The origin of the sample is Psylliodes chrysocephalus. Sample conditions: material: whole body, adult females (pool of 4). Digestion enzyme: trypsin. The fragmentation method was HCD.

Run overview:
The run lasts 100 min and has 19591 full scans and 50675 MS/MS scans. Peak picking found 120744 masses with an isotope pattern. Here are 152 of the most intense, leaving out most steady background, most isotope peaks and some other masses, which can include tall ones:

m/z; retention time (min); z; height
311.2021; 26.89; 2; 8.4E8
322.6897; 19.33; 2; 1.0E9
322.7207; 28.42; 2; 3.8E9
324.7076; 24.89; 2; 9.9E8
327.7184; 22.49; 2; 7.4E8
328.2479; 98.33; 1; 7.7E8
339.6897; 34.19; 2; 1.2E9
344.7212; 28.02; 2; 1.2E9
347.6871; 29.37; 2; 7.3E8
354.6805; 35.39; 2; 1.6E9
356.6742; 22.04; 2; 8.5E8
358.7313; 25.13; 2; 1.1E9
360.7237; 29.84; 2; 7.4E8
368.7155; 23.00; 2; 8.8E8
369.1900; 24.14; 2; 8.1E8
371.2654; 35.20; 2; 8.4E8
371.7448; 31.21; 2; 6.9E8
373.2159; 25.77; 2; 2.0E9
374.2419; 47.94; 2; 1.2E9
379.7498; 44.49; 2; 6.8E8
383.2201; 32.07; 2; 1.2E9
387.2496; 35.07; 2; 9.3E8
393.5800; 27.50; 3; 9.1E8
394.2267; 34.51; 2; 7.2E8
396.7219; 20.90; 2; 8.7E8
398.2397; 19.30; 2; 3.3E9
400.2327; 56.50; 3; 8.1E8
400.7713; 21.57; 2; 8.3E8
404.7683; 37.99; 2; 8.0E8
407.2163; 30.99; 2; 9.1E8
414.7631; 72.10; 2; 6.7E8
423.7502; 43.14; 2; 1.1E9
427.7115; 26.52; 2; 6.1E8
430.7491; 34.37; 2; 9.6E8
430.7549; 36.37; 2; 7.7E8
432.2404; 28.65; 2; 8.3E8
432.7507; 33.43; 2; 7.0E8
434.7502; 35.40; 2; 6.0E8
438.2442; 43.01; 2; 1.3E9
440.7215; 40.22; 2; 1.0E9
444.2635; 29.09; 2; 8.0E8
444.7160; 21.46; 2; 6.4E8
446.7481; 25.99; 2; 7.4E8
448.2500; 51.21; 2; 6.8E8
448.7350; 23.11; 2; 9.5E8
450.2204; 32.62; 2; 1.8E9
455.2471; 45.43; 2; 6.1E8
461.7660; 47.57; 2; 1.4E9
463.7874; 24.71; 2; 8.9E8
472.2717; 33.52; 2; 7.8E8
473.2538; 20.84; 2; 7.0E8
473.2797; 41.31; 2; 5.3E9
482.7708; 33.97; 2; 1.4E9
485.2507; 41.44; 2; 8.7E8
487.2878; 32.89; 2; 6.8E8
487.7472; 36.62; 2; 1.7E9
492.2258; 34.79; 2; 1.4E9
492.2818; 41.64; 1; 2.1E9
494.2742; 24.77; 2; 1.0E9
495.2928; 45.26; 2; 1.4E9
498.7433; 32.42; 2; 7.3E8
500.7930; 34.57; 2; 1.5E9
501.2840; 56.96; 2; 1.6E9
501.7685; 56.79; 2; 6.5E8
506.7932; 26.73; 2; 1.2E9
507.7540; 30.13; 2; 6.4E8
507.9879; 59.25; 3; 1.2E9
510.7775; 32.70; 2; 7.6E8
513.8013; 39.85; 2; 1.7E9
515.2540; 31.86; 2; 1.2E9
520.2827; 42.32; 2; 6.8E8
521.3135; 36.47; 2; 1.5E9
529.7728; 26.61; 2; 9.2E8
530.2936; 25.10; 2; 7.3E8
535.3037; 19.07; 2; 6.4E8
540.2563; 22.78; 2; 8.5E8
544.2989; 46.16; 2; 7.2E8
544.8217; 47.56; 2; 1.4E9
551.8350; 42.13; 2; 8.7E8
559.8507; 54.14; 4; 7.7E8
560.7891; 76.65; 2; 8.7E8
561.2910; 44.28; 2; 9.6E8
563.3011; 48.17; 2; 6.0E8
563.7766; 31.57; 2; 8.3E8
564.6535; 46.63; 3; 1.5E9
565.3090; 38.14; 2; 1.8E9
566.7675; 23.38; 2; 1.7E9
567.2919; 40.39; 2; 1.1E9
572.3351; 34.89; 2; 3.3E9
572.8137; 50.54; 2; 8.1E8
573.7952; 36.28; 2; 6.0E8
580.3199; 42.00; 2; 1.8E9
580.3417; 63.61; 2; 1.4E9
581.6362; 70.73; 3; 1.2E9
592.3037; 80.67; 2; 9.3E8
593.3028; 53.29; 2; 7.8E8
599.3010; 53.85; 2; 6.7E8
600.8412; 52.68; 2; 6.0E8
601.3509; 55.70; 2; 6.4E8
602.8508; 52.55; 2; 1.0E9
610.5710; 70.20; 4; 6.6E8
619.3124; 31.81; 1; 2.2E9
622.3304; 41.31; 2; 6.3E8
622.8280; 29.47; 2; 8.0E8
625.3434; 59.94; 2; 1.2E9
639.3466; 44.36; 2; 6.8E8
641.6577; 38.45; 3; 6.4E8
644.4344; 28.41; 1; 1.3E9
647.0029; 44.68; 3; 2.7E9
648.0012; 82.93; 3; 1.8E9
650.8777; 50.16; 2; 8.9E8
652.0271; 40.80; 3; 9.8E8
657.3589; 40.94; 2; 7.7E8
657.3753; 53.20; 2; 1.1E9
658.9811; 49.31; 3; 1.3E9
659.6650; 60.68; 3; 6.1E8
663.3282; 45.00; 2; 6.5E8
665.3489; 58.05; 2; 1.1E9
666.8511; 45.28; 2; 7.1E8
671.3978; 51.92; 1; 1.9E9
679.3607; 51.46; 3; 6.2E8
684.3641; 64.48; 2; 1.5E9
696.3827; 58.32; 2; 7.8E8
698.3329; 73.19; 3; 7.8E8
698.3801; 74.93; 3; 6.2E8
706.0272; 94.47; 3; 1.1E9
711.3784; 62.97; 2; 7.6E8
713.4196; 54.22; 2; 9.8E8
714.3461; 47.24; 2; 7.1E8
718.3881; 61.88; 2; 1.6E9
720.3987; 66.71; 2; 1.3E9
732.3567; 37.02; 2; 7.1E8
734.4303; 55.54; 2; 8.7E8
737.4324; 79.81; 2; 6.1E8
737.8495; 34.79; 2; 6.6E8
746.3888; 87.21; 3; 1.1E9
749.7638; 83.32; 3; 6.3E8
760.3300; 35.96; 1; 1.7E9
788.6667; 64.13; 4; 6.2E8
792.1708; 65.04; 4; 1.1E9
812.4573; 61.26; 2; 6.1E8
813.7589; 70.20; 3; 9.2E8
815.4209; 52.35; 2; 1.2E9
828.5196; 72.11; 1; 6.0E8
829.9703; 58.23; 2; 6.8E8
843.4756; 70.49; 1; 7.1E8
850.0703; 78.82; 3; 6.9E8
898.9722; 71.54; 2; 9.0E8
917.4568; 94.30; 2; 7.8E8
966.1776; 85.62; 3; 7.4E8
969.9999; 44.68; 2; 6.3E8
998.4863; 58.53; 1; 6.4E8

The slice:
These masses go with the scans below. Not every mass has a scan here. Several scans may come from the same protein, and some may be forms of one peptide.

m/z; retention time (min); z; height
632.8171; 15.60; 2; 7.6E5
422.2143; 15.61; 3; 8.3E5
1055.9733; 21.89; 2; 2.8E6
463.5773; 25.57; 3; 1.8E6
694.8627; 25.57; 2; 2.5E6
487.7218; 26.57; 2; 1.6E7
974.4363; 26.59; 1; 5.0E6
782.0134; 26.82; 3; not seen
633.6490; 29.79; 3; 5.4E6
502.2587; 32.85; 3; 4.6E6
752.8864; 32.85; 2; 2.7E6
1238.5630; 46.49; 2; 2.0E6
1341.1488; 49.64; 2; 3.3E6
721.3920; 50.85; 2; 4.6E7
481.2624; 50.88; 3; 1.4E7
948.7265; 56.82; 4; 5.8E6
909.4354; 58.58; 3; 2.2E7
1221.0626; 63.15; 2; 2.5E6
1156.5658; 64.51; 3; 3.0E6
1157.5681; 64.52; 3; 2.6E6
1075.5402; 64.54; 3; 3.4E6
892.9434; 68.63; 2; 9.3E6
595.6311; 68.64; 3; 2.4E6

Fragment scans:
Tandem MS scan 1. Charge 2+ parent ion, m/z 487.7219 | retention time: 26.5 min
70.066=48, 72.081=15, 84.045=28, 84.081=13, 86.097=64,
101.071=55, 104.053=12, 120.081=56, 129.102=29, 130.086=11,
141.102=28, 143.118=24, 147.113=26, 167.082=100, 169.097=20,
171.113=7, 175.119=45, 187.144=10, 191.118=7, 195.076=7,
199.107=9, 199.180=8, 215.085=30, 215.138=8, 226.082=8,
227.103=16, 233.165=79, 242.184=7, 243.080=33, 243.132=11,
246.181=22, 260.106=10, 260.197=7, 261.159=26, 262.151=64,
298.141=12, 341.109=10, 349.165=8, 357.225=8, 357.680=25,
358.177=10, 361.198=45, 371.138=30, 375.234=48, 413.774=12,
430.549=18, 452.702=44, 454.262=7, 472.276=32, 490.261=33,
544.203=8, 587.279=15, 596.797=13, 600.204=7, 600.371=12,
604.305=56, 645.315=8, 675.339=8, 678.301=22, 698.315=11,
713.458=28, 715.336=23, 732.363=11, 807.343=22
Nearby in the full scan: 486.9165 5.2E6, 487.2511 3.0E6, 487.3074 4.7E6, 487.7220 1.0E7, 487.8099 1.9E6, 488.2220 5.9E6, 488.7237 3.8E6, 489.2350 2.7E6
Assignments:
84.045 → a1
86.097 → immonium L/I
101.071 → immonium Q
104.053 → immonium M
175.119 → y1
215.085 → a2
243.080 → b2
262.151 → y2
357.225 → y3-H2O
357.680 → y6-H2O²⁺
371.138 → b3
375.234 → y3
490.261 → y4
587.279 → y5-NH3
600.204 → b5
604.305 → y5
715.336 → y6-NH3
732.363 → y6
Suggested sequence: (pyro)-QMQNDLSR 0.99
From: Uncharacterized protein (PSYICH_LOCUS3281, A0A9P0CEZ3)

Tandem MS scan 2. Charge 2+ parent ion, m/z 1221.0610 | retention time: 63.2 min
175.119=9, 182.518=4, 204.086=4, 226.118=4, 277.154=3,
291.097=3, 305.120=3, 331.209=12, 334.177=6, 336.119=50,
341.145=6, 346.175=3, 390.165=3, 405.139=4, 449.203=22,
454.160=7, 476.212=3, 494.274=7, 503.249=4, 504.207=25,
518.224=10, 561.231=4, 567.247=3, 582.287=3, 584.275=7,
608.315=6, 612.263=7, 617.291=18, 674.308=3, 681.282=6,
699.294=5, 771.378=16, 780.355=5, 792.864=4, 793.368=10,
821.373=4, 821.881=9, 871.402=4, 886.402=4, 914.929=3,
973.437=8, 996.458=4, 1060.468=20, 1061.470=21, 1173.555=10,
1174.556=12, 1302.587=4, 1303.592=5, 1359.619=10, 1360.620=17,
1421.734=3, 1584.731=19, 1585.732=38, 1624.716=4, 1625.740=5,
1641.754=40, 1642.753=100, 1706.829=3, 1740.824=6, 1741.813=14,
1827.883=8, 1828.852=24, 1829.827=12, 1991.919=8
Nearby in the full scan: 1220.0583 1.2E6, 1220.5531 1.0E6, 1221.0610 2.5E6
Assignments:
175.119 → y1
226.118 → int PQ
277.154 → int YL
331.209 → y3
334.177 → int GYL
336.119 → b3
449.203 → b4
494.274 → y4
584.275 → a5
608.315 → y5
612.263 → b5
681.282 → b6-H2O
699.294 → b6
771.378 → y6
780.355 → b7-H2O
792.864 → y14²⁺
793.368 → y14²⁺ iso1
821.373 → y15²⁺
821.881 → y15²⁺ iso1
886.402 → y7
973.437 → y8
1060.468 → y9
1061.470 → y9 iso1
1173.555 → y10
1174.556 → y10 iso1
1302.587 → y11
1303.592 → y11 iso1
1359.619 → y12
1360.620 → y12 iso1
1584.731 → y14
1585.732 → y14 iso1
1624.716 → y15-NH3
1641.754 → y15
1642.753 → y15 iso1
1740.824 → y16
1741.813 → y16 iso1
Suggested sequence: DGYLYSVGPQGEISSDYNYGVR picked at isotope +2 0.90; DGYLYSVGPQ(deam)GEISSDYNYGVR picked at isotope +1 0.10
From: Uncharacterized protein (PSYICH_LOCUS3281, A0A9P0CEZ3)

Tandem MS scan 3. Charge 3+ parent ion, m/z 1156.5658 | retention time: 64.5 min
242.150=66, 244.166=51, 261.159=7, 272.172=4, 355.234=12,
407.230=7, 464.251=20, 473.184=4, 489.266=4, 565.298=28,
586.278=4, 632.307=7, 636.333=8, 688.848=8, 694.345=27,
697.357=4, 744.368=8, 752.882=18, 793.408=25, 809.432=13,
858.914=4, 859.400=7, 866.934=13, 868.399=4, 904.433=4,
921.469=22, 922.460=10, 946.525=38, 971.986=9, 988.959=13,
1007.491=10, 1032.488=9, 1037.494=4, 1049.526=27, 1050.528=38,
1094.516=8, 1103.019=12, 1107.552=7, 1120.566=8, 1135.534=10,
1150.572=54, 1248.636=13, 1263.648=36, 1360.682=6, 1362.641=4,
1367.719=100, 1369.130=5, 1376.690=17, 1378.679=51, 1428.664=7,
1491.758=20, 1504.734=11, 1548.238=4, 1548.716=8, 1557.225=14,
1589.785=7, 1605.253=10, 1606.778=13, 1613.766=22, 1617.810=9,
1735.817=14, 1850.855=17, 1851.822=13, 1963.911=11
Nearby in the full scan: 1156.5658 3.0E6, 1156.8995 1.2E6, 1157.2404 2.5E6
Assignments:
242.150 → b2
244.166 → y2
355.234 → b3
407.230 → y3
464.251 → y4
473.184 → int LDED
565.298 → y5
688.848 → b12²⁺
694.345 → y6
744.368 → b13-NH3²⁺
752.882 → b13²⁺
793.408 → y7
809.432 → b14²⁺
866.934 → b15²⁺
904.433 → y8-NH3
921.469 → y8
922.460 → b16-H2O²⁺
988.959 → b17²⁺
1032.488 → y9-NH3
1037.494 → y18-H2O²⁺
1049.526 → y9
1094.516 → b19-NH3²⁺
1103.019 → b19²⁺
1120.566 → b10
1150.572 → y10
1248.636 → b11
1263.648 → y11
1360.682 → y12-H2O
1362.641 → y23-NH3²⁺
1376.690 → b12
1378.679 → y12
1428.664 → y24²⁺
1491.758 → y13
1504.734 → b13
1548.238 → y27-H2O²⁺
1548.716 → y27-NH3²⁺
1557.225 → y27²⁺
1589.785 → y14-NH3
1605.253 → y28-NH3²⁺
1606.778 → y14
1613.766 → y28²⁺
1617.810 → b14
1735.817 → y15
1850.855 → y16
1963.911 → y17
Suggested sequence: LQLGSLDQHQQQQLDEDLDLTQQVETGYPK 0.99
From: Uncharacterized protein (PSYICH_LOCUS3281, A0A9P0CEZ3)

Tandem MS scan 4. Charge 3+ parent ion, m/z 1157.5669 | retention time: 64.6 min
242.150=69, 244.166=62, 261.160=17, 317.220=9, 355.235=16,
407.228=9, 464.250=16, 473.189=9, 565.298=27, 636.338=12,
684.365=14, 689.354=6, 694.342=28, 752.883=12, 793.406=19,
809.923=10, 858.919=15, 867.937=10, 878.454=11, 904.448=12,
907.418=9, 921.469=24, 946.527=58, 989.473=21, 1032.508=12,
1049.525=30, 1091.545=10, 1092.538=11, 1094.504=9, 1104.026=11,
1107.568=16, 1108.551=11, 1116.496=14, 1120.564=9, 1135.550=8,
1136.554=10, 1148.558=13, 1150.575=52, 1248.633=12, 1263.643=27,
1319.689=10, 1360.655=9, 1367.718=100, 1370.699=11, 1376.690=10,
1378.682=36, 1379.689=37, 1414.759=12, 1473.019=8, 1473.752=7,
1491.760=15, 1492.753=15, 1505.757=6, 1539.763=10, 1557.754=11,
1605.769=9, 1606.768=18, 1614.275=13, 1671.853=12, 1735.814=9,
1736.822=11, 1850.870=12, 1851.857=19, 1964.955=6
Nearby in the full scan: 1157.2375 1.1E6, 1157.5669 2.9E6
Assignments:
242.150 → b2
244.166 → y2
355.235 → b3
407.228 → y3
464.250 → y4
473.189 → int LDED
565.298 → y5
694.342 → y6
793.406 → y7
809.923 → b14²⁺
858.919 → b15-NH3²⁺
904.448 → y8-NH3
921.469 → y8
989.473 → b17²⁺
1032.508 → y9-NH3
1049.525 → y9
1094.504 → b19-H2O²⁺
1120.564 → b10
1150.575 → y10
1248.633 → b11
1263.643 → y11
1360.655 → y12-H2O
1376.690 → b12
1378.682 → y12
1379.689 → y12 iso1
1473.752 → y13-H2O
1491.760 → y13
1492.753 → y13 iso1
1605.769 → y28-NH3²⁺
1614.275 → y28²⁺
1735.814 → y15
1736.822 → y15 iso1
1850.870 → y16
Suggested sequence: LQLGSLDQHQQQQ(deam)LDEDLDLTQQVETGYPK picked at isotope +2 0.75; LQLGSLDQHQQQ(deam)QLDEDLDLTQQVETGYPK picked at isotope +2 0.10; LQLGSLDQHQQQQLDEDLDLTQQVETGYPK picked at isotope +3 0.05
From: Uncharacterized protein (PSYICH_LOCUS3281, A0A9P0CEZ3)

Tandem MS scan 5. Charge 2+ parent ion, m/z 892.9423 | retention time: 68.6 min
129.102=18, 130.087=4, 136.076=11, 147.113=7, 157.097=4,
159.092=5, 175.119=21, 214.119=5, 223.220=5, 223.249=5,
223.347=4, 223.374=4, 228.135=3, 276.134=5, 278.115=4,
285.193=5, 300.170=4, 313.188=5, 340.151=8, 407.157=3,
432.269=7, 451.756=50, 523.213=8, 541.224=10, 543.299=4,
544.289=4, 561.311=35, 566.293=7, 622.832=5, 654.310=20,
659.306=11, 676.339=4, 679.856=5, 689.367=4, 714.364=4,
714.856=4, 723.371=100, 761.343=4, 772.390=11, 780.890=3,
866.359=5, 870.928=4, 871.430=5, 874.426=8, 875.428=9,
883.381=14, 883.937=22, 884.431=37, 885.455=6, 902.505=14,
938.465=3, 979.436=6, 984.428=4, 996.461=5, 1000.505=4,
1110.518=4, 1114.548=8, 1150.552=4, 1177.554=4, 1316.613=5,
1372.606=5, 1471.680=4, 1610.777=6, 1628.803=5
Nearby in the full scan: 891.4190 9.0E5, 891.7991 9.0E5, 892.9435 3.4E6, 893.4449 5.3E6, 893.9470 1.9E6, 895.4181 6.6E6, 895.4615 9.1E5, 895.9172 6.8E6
Assignments:
175.119 → y1
228.135 → int NL
340.151 → b3
432.269 → y3
451.756 → y7²⁺
523.213 → b5-H2O
541.224 → b5
543.299 → y4-H2O
544.289 → y4-NH3
561.311 → y4
566.293 → y9²⁺
622.832 → y10²⁺
654.310 → b6
659.306 → y5-NH3
676.339 → y5
679.856 → y11²⁺
714.364 → y12-H2O²⁺
714.856 → y12-NH3²⁺
723.371 → y12²⁺
772.390 → y6-NH3
780.890 → y13²⁺
866.359 → b8-NH3
883.381 → b8
883.937 → prec-H2O²⁺
884.431 → prec-NH3²⁺
902.505 → y7
979.436 → b9-NH3
996.461 → b9
1000.505 → y8-NH3
1114.548 → y9-NH3
1610.777 → b14
Suggested sequence: (pyro)-QLDSNLNDLLDETRR 0.99
From: Uncharacterized protein (PSYICH_LOCUS3281, A0A9P0CEZ3)

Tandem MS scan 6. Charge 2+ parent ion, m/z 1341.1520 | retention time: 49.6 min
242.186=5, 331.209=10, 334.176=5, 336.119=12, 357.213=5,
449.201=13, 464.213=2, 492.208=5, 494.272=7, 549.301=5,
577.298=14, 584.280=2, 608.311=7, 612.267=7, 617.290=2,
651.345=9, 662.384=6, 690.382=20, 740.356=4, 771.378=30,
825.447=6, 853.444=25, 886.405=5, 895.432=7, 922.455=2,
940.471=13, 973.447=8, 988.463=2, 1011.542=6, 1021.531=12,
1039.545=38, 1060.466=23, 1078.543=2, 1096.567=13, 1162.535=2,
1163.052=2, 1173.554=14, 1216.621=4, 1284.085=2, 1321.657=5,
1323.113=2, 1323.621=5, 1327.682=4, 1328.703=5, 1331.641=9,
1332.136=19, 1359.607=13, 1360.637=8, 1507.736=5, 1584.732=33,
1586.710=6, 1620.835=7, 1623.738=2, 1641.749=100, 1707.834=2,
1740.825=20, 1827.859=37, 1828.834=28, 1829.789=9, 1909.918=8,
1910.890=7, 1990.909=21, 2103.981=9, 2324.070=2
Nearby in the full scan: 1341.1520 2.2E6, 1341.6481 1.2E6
Assignments:
242.186 → b2
331.209 → y3
334.176 → int GYL
336.119 → int DGY
357.213 → b3
449.201 → int DGYL
464.213 → int KDGY
494.272 → y4
549.301 → a5
577.298 → b5
608.311 → y5
662.384 → a6
690.382 → b6
771.378 → y6
825.447 → a7
853.444 → b7
886.405 → y7
922.455 → b8-H2O
940.471 → b8
973.447 → y8
1021.531 → b9-H2O
1039.545 → b9
1060.466 → y9
1078.543 → b10-H2O
1096.567 → b10
1162.535 → y21²⁺
1173.554 → y10
1284.085 → y23²⁺
1321.657 → b12
1331.641 → prec-H2O²⁺
1332.136 → prec-NH3²⁺
1359.607 → y12
1507.736 → b14
1584.732 → y14
1620.835 → b15
1623.738 → y15-H2O
1641.749 → y15
1707.834 → b16
1740.825 → y16
1827.859 → y17
1909.918 → b18
1990.909 → y18
2103.981 → y19
2324.070 → y21
Suggested sequence: LKDGYLYSVGPQGEISSDYNYGVR picked at isotope +1 0.99
From: Uncharacterized protein (PSYICH_LOCUS3281, A0A9P0CEZ3)

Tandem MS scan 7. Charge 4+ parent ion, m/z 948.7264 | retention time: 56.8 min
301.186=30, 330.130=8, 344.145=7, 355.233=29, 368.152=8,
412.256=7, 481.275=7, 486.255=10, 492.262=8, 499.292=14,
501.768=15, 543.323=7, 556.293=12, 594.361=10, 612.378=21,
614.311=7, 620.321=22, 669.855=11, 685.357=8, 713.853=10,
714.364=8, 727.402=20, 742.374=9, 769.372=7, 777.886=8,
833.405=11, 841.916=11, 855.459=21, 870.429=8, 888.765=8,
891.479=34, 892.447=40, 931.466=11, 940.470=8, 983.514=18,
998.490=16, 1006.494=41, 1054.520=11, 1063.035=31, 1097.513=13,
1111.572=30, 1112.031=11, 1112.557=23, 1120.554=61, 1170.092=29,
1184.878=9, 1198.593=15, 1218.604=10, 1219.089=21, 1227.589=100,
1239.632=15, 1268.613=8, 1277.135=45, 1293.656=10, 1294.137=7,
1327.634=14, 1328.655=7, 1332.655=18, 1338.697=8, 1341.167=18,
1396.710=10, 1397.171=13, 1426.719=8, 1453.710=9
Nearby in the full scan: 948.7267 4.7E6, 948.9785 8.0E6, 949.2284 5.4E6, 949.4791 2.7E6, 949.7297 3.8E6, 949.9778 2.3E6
Assignments:
301.186 → y3
330.130 → int DVD
344.145 → int DLD
355.233 → b3
412.256 → b4
481.275 → b5-H2O
499.292 → b5
543.323 → y5
556.293 → y10²⁺
594.361 → b6-H2O
612.378 → b6
713.853 → y13²⁺
727.402 → b7
769.372 → y14-NH3²⁺
777.886 → y14²⁺
833.405 → y15-NH3²⁺
841.916 → y15²⁺
855.459 → b8
891.479 → y8
892.447 → y16²⁺
940.470 → y17-NH3²⁺
983.514 → b9
1006.494 → y18²⁺
1054.520 → y19-NH3²⁺
1063.035 → y19²⁺
1111.572 → b10
1112.031 → y20-NH3²⁺
1120.554 → y20²⁺
1170.092 → y21²⁺
1198.593 → y11
1218.604 → y22-H2O²⁺
1219.089 → y22-NH3²⁺
1227.589 → y22²⁺
1239.632 → b11
1268.613 → y23-NH3²⁺
1277.135 → y23²⁺
1327.634 → y12
1332.655 → y24-NH3²⁺
1338.697 → b12
1341.167 → y24²⁺
1426.719 → y13
1453.710 → b13
Suggested sequence: LQLGSLDQQQQVDVDLDLTQQVESGYPNHNKPGK 0.99
From: Uncharacterized protein (PSYICH_LOCUS3281, A0A9P0CEZ3)

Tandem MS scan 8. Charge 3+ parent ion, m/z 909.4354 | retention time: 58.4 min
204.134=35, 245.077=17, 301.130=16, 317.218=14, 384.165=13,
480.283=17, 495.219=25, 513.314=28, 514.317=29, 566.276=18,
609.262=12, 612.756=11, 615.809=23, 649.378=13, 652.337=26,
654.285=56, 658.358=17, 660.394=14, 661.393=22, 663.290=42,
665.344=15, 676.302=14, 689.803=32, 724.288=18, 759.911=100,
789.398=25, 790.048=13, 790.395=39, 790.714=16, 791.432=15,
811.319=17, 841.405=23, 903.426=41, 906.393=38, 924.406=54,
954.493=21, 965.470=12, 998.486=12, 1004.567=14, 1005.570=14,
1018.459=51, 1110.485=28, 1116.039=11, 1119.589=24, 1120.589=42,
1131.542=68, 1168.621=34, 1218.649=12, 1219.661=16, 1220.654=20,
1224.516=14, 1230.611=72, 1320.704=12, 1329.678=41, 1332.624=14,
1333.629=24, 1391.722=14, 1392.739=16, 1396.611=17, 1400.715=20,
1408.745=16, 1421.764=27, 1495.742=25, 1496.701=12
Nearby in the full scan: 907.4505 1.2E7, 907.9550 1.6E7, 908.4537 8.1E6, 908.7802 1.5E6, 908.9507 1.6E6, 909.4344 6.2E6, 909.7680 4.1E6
Assignments: -
Suggested sequence: not identified

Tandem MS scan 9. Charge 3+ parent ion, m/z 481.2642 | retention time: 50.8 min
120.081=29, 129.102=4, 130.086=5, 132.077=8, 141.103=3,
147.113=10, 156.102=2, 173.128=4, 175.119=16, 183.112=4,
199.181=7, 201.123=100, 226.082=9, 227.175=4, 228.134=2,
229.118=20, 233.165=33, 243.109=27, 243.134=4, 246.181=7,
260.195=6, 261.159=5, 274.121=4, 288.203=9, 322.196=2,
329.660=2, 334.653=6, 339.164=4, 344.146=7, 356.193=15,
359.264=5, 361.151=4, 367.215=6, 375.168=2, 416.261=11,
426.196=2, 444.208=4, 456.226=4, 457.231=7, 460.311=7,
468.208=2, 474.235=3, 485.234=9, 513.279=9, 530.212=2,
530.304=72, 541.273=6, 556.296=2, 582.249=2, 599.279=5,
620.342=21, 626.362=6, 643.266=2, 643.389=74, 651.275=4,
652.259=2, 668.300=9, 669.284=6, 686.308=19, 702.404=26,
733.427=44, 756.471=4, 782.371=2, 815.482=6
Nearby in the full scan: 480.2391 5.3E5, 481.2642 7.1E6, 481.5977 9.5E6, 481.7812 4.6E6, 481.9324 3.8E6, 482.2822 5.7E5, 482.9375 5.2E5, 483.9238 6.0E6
Assignments:
173.128 → int SL-CO
175.119 → y1
183.112 → int SL-H2O
199.181 → int LL-CO
201.123 → int SL
226.082 → b2-NH3
227.175 → int LL
228.134 → int LN
243.109 → b2
243.134 → int LE
288.203 → y2
322.196 → y5²⁺
339.164 → b3-NH3
356.193 → b3
416.261 → y3
444.208 → int LENS
468.208 → b4-NH3
485.234 → b4
513.279 → y4-NH3
530.304 → y4
582.249 → b5-NH3
599.279 → b5
626.362 → y5-NH3
643.389 → y5
668.300 → b6-H2O
669.284 → b6-NH3
686.308 → b6
756.471 → y6
782.371 → b7-NH3
Suggested sequence: NQLENSLLNQLR 0.99
From: Uncharacterized protein (PSYICH_LOCUS3281, A0A9P0CEZ3)

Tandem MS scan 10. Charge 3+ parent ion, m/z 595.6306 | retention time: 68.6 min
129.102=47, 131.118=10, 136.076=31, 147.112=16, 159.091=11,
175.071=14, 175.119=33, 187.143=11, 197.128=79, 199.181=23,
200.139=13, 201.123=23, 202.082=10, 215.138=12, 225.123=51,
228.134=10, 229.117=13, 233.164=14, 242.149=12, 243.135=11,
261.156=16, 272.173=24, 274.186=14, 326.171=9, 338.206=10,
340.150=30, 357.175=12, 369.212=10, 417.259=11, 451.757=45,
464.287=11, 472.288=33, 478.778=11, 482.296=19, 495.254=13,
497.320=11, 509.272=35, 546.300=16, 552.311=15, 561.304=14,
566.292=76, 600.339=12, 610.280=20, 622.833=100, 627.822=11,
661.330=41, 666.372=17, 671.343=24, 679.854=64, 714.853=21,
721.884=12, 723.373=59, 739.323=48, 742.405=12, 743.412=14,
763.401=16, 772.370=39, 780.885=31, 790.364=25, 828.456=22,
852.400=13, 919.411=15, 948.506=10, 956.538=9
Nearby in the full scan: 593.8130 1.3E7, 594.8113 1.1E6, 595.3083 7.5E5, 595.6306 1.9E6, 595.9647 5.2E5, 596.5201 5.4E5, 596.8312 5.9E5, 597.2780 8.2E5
Same neutral mass as scan 5, in a different charge state and at about the same time. The peaks in common include scan 5's b3, y1, y7²⁺, y9²⁺, y10²⁺, y11²⁺, y12²⁺ and y13²⁺.
Assignments:
175.119 → y1
197.128 → a2
200.139 → int NL-CO
201.123 → int LD-CO
202.082 → int SN
225.123 → b2
228.134 → int NL
229.117 → int LD
340.150 → b3
451.757 → y7²⁺
509.272 → y8²⁺
566.292 → y9²⁺
622.833 → y10²⁺
671.343 → y11-NH3²⁺
679.854 → y11²⁺
714.853 → y12-NH3²⁺
723.373 → y12²⁺
772.370 → y13-NH3²⁺
780.885 → y13²⁺
Suggested sequence: (pyro)-QLDSNLNDLLDETRR 0.99
From: Uncharacterized protein (PSYICH_LOCUS3281, A0A9P0CEZ3)

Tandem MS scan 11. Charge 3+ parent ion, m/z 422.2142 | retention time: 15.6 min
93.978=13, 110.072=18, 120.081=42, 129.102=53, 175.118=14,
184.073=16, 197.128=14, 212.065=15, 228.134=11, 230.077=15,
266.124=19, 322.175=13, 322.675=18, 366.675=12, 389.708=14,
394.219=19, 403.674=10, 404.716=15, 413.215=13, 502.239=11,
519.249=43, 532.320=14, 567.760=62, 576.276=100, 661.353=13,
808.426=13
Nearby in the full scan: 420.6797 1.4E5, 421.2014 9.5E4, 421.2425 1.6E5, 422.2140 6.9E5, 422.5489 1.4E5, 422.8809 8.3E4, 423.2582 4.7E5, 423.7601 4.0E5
Assignments:
120.081 → immonium F
129.102 → y1-H2O
228.134 → b2
230.077 → int ND
322.175 → y5-H2O²⁺
322.675 → y5-NH3²⁺
404.716 → y6²⁺
519.249 → y8²⁺
532.320 → y4
567.760 → y9-NH3²⁺
576.276 → y9²⁺
661.353 → y5
808.426 → y6
Suggested sequence: LNNDFEQTRK 0.99
From: Uncharacterized protein (PSYICH_LOCUS3281, A0A9P0CEZ3)

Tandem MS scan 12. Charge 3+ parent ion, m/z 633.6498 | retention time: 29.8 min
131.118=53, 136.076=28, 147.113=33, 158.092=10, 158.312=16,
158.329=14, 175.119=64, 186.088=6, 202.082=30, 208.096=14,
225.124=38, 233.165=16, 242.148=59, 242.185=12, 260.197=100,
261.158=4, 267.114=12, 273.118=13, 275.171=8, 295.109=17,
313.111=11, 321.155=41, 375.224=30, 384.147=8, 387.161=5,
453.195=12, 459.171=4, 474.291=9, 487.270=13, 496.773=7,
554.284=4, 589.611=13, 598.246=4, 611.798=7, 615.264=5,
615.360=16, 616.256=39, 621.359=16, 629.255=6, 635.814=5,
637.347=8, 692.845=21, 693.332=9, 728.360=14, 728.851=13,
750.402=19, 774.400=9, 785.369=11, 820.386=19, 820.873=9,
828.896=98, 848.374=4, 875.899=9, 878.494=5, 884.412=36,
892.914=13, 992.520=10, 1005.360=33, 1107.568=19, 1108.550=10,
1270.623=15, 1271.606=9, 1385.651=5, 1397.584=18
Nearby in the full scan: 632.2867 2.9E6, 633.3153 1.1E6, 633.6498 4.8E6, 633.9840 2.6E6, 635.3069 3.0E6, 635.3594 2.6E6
Assignments:
136.076 → immonium Y
147.113 → y1
158.092 → int NA-CO
186.088 → int NA
202.082 → int SN
225.124 → b2-NH3
242.148 → b2
242.185 → y2-H2O
260.197 → y2
273.118 → int SNA
375.224 → y3
387.161 → int SNAN
474.291 → y4
496.773 → y8²⁺
554.284 → y9²⁺
621.359 → y5
635.814 → y10²⁺
692.845 → y11²⁺
728.360 → y12²⁺
750.402 → y6
785.369 → y13²⁺
820.386 → y14-NH3²⁺
828.896 → y14²⁺
878.494 → y7
884.412 → y15-NH3²⁺
892.914 → y15²⁺
1107.568 → y9
1270.623 → y10
Suggested sequence: LQSNANYDNKEFVDLK picked at isotope +1 0.99
From: Uncharacterized protein (PSYICH_LOCUS3281, A0A9P0CEZ3)

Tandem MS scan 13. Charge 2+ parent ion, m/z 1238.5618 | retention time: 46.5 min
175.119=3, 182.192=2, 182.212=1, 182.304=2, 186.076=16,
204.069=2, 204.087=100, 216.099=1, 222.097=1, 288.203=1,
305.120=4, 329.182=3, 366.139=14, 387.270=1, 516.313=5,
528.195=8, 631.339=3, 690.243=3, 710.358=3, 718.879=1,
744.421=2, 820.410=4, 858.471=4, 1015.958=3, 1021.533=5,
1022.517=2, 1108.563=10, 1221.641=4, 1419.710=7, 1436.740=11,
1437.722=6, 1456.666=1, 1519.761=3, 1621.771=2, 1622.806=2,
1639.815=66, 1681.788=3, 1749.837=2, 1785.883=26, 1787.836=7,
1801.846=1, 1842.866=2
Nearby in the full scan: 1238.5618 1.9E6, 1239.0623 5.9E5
Assignments:
175.119 → y1
186.076 → HexNAc-H2O oxonium
204.087 → HexNAc oxonium
216.099 → b2
288.203 → y2
329.182 → b3
366.139 → HexHexNAc oxonium
387.270 → y3
516.313 → y4
528.195 → Hex2HexNAc oxonium
631.339 → y5
718.879 → Y0²⁺
744.421 → y6
820.410 → Y1²⁺
858.471 → y7
1021.533 → y8
1108.563 → y9
1221.641 → y10
1436.740 → Y0
1639.815 → Y1
1785.883 → Y1+Fuc
Suggested sequence: TN(HexNAc2Hex3Fuc1)ISYNLDEVIR picked at isotope +1 0.90
From: Uncharacterized protein (PSYICH_LOCUS3281, A0A9P0CEZ3)

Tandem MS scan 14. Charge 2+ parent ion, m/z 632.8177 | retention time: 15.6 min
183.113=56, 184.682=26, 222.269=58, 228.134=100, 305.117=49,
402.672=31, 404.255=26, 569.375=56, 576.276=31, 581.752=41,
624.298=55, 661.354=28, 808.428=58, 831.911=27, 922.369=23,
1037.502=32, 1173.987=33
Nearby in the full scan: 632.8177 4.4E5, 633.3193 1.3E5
The same neutral mass as scan 11, in a different charge state and at about the same time. Recurring here: scan 11's b2, y5, y6 and y9²⁺.
Assignments:
228.134 → b2
404.255 → y3
576.276 → y9²⁺
624.298 → prec-NH3²⁺
661.354 → y5
808.428 → y6
1037.502 → y8
Suggested sequence: LNNDFEQTRK 0.99
From: Uncharacterized protein (PSYICH_LOCUS3281, A0A9P0CEZ3)

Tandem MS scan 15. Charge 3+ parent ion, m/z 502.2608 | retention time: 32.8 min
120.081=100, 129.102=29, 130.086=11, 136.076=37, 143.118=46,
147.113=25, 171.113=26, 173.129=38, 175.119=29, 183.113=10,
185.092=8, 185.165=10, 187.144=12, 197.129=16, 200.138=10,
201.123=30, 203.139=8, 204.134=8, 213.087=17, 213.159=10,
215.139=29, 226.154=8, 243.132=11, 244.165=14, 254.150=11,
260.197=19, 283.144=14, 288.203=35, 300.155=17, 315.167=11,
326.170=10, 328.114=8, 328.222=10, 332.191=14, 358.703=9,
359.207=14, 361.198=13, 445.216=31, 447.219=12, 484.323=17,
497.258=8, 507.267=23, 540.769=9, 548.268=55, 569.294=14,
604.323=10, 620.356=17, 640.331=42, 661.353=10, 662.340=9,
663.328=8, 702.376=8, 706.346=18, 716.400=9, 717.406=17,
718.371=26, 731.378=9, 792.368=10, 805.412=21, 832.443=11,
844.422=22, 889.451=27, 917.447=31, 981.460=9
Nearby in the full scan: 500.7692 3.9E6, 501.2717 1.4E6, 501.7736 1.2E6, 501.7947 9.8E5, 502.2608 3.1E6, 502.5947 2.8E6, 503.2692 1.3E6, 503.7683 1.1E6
Assignments:
120.081 → immonium F
129.102 → y1-H2O
130.086 → y1-NH3
147.113 → y1
204.134 → y2
226.154 → b2
300.155 → int DLA
315.167 → y3-NH3
328.114 → int PDD
332.191 → y3
447.219 → y4
548.268 → y5
569.294 → b5
640.331 → b6
661.353 → y6
718.371 → y7
844.422 → b8
Suggested sequence: KPDDLAFGITDQGK 0.99
From: Uncharacterized protein (PSYICH_LOCUS3281, A0A9P0CEZ3)

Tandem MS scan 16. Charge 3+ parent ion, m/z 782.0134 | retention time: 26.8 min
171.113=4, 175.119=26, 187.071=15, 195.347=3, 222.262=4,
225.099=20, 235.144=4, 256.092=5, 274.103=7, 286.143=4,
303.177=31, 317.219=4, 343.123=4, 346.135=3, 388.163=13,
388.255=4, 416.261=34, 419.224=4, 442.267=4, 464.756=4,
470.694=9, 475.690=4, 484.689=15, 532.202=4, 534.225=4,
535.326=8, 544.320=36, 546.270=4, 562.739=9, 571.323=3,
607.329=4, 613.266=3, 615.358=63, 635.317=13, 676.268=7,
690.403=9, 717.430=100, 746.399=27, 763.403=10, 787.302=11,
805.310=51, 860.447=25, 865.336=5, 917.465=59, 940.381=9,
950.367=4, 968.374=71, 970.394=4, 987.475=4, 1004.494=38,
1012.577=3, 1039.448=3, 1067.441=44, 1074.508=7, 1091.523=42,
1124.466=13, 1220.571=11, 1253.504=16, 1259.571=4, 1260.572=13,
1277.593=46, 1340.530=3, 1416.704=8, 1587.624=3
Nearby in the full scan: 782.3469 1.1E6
Assignments:
175.119 → y1
187.071 → int GE
225.099 → b2
256.092 → int GSE-H2O
274.103 → int GSE
303.177 → y2
346.135 → int SSGN
388.163 → b3
416.261 → y3
475.690 → b9-H2O²⁺
484.689 → b9²⁺
534.225 → b10²⁺
544.320 → y4
546.270 → y10²⁺
562.739 → b11²⁺
615.358 → y5
676.268 → b7
746.399 → y6
787.302 → b8-H2O
805.310 → b8
860.447 → y7
865.336 → b17²⁺
917.465 → y8
940.381 → a9
950.367 → b9-H2O
968.374 → b9
987.475 → y9-NH3
1004.494 → y9
1039.448 → a10
1067.441 → b10
1074.508 → y10-NH3
1091.523 → y10
1124.466 → b11
1220.571 → y11
1253.504 → b12
1259.571 → y12-H2O
1260.572 → y12-NH3
1277.593 → y12
1340.530 → b13
Suggested sequence: SHYGSGSEYVGESSGNMAQLQR 0.99
From: Uncharacterized protein (PSYICH_LOCUS3281, A0A9P0CEZ3)

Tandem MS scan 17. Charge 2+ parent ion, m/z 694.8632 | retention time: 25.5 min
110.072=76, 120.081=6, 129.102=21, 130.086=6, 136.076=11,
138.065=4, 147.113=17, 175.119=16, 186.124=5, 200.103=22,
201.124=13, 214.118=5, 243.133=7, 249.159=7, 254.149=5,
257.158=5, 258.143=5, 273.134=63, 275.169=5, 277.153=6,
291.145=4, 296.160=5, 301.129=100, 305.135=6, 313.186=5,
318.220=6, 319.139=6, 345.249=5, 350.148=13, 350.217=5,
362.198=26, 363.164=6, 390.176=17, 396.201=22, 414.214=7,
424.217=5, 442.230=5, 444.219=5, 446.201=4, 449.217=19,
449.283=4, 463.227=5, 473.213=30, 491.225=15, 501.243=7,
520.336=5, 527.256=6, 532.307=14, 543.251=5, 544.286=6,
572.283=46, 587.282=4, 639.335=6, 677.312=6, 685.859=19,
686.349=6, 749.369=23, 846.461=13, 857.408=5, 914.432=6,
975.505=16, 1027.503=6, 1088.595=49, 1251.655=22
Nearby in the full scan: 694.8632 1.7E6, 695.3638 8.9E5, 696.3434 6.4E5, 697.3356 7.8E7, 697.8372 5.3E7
Assignments:
110.072 → immonium H
129.102 → y1-H2O
130.086 → y1-NH3
136.076 → immonium Y
147.113 → y1
201.124 → int LS
243.133 → int LE
249.159 → int YL-CO
257.158 → y2-H2O
258.143 → y2-NH3
273.134 → a2
275.169 → y2
277.153 → int YL
301.129 → b2
362.198 → y3
396.201 → b3-H2O
414.214 → b3
532.307 → y5
543.251 → b4
685.859 → prec-H2O²⁺
686.349 → prec-NH3²⁺
846.461 → y8
857.408 → b7
914.432 → b8
975.505 → y9
1027.503 → b9
1088.595 → y10
1251.655 → y11
Suggested sequence: HYLESNLGLSQK 0.99
From: Uncharacterized protein (PSYICH_LOCUS3281, A0A9P0CEZ3)

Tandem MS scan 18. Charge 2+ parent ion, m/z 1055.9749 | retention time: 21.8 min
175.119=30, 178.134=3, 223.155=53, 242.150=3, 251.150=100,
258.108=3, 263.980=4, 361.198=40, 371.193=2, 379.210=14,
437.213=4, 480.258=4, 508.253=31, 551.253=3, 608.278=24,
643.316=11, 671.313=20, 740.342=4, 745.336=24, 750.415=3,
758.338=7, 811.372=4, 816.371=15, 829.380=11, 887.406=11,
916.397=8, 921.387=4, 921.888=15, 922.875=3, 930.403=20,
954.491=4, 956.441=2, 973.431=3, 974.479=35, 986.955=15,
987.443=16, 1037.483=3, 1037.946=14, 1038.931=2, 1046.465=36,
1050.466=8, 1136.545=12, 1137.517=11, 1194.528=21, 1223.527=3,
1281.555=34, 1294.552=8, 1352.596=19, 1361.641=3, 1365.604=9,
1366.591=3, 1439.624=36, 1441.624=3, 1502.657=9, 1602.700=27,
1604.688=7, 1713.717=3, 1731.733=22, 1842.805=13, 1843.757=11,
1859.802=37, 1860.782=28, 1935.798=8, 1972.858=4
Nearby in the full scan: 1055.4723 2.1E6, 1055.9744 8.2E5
Assignments:
175.119 → y1
223.155 → a2
242.150 → int LQ
251.150 → b2
258.108 → int QE
361.198 → b3-H2O
371.193 → int LQE
379.210 → b3
437.213 → y3
480.258 → a4
508.253 → b4
551.253 → y4
608.278 → y5
643.316 → a5
671.313 → b5
740.342 → b6-H2O
745.336 → y6
758.338 → b6
811.372 → b7-H2O
816.371 → y7
829.380 → b7
887.406 → y8
921.387 → y17-H2O²⁺
921.888 → y17-NH3²⁺
930.403 → y17²⁺
973.431 → b9
986.955 → y18²⁺
1046.465 → prec-H2O²⁺
1050.466 → y9
1137.517 → y10
1194.528 → y11
1223.527 → b11
1281.555 → y12
1294.552 → b12
1352.596 → y13
1365.604 → b13
1439.624 → y14
1502.657 → b14
1602.700 → y15
1713.717 → y16-H2O
1731.733 → y16
1859.802 → y17
1935.798 → b18
1972.858 → y18
Suggested sequence: HLQEYSASGSYAAHGNFDR picked at isotope +1 0.99
From: Uncharacterized protein (PSYICH_LOCUS3281, A0A9P0CEZ3)

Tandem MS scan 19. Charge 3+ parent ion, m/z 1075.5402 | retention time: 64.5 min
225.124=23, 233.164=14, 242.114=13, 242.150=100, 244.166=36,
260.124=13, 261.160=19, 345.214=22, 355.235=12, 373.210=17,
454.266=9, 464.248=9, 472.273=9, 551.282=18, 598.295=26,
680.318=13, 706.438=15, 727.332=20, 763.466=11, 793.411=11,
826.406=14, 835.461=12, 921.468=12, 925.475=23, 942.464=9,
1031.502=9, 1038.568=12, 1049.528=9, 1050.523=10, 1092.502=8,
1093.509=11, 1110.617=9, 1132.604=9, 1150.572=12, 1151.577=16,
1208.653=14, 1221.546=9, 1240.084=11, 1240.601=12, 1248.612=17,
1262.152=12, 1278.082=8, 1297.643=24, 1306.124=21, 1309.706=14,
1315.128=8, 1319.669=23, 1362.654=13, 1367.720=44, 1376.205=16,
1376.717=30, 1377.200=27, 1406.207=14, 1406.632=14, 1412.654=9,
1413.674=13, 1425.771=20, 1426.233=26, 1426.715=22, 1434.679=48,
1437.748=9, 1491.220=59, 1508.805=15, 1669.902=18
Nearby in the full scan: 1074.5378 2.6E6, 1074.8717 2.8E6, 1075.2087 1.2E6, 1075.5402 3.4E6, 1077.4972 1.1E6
Assignments:
225.124 → b2-NH3
242.150 → b2
244.166 → y2
355.235 → b3
464.248 → y4
551.282 → y5
680.318 → y6
793.411 → y7
921.468 → y8
942.464 → y16²⁺
1031.502 → y9-H2O
1049.528 → y9
1050.523 → y9 iso1
1150.572 → y10
1151.577 → b20²⁺
1240.084 → y21-NH3²⁺
1240.601 → b11
1248.612 → y21²⁺
1297.643 → y11
1306.124 → y22²⁺
1362.654 → y23²⁺
1412.654 → y12
1434.679 → y25²⁺
1491.220 → y26²⁺
Suggested sequence: LQLGSLDQ(deam)QQQVDKDLDFTQQIESGYPK picked at isotope +2 0.25; LQLGSLDQQ(deam)QQVDKDLDFTQQIESGYPK picked at isotope +2 0.20; LQLGSLDQQQQ(deam)VDKDLDFTQQIESGYPK picked at isotope +2 0.20; LQLGSLDQQQ(deam)QVDKDLDFTQQIESGYPK picked at isotope +2 0.20
From: Uncharacterized protein (PSYICH_LOCUS3281, A0A9P0CEZ3)

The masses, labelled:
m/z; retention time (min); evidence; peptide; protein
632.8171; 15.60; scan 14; LNNDFEQTRK; Uncharacterized protein (A0A9P0CEZ3)
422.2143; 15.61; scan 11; LNNDFEQTRK; Uncharacterized protein (A0A9P0CEZ3)
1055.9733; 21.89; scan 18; HLQEYSASGSYAAHGNFDR picked at isotope +1; Uncharacterized protein (A0A9P0CEZ3)
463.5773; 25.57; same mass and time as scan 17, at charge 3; HYLESNLGLSQK; Uncharacterized protein (A0A9P0CEZ3)
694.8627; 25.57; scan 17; HYLESNLGLSQK; Uncharacterized protein (A0A9P0CEZ3)
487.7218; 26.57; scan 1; (pyro)-QMQNDLSR; Uncharacterized protein (A0A9P0CEZ3)
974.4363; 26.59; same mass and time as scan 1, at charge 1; (pyro)-QMQNDLSR; Uncharacterized protein (A0A9P0CEZ3)
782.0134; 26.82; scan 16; SHYGSGSEYVGESSGNMAQLQR; Uncharacterized protein (A0A9P0CEZ3)
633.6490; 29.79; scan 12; LQSNANYDNKEFVDLK picked at isotope +1; Uncharacterized protein (A0A9P0CEZ3)
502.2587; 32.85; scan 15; KPDDLAFGITDQGK; Uncharacterized protein (A0A9P0CEZ3)
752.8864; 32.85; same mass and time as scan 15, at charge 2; KPDDLAFGITDQGK; Uncharacterized protein (A0A9P0CEZ3)
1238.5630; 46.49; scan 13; TN(HexNAc2Hex3Fuc1)ISYNLDEVIR picked at isotope +1; Uncharacterized protein (A0A9P0CEZ3)
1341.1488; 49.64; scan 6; LKDGYLYSVGPQGEISSDYNYGVR picked at isotope +1; Uncharacterized protein (A0A9P0CEZ3)
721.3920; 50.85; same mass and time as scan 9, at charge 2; NQLENSLLNQLR; Uncharacterized protein (A0A9P0CEZ3)
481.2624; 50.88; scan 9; NQLENSLLNQLR; Uncharacterized protein (A0A9P0CEZ3)
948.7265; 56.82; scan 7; LQLGSLDQQQQVDVDLDLTQQVESGYPNHNKPGK; Uncharacterized protein (A0A9P0CEZ3)
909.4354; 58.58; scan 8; not assigned; -
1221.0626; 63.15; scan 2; DGYLYSVGPQGEISSDYNYGVR picked at isotope +2; Uncharacterized protein (A0A9P0CEZ3)
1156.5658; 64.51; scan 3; LQLGSLDQHQQQQLDEDLDLTQQVETGYPK; Uncharacterized protein (A0A9P0CEZ3)
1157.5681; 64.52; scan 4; LQLGSLDQHQQQQ(deam)LDEDLDLTQQVETGYPK picked at isotope +2 (uncertain); Uncharacterized protein (A0A9P0CEZ3)
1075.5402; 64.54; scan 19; LQLGSLDQ(deam)QQQVDKDLDFTQQIESGYPK picked at isotope +2 (uncertain); Uncharacterized protein (A0A9P0CEZ3)
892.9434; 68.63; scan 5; (pyro)-QLDSNLNDLLDETRR; Uncharacterized protein (A0A9P0CEZ3)
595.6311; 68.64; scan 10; (pyro)-QLDSNLNDLLDETRR; Uncharacterized protein (A0A9P0CEZ3)

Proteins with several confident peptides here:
- Scans 1, 2, 3, 4, 5, 6, 7, 9, 10, 11, 12, 13, 14, 15, 16, 17, 18 and 19: 15 peptides of Uncharacterized protein (PSYICH_LOCUS3281, A0A9P0CEZ3). These scans cover residues 16-43, 137-151, 178-189, 197-220, 237-246, 276-305, 345-363, 702-731, 920-947, 991-1024, 1439-1450 and 1541-1554 of its 1857 residues.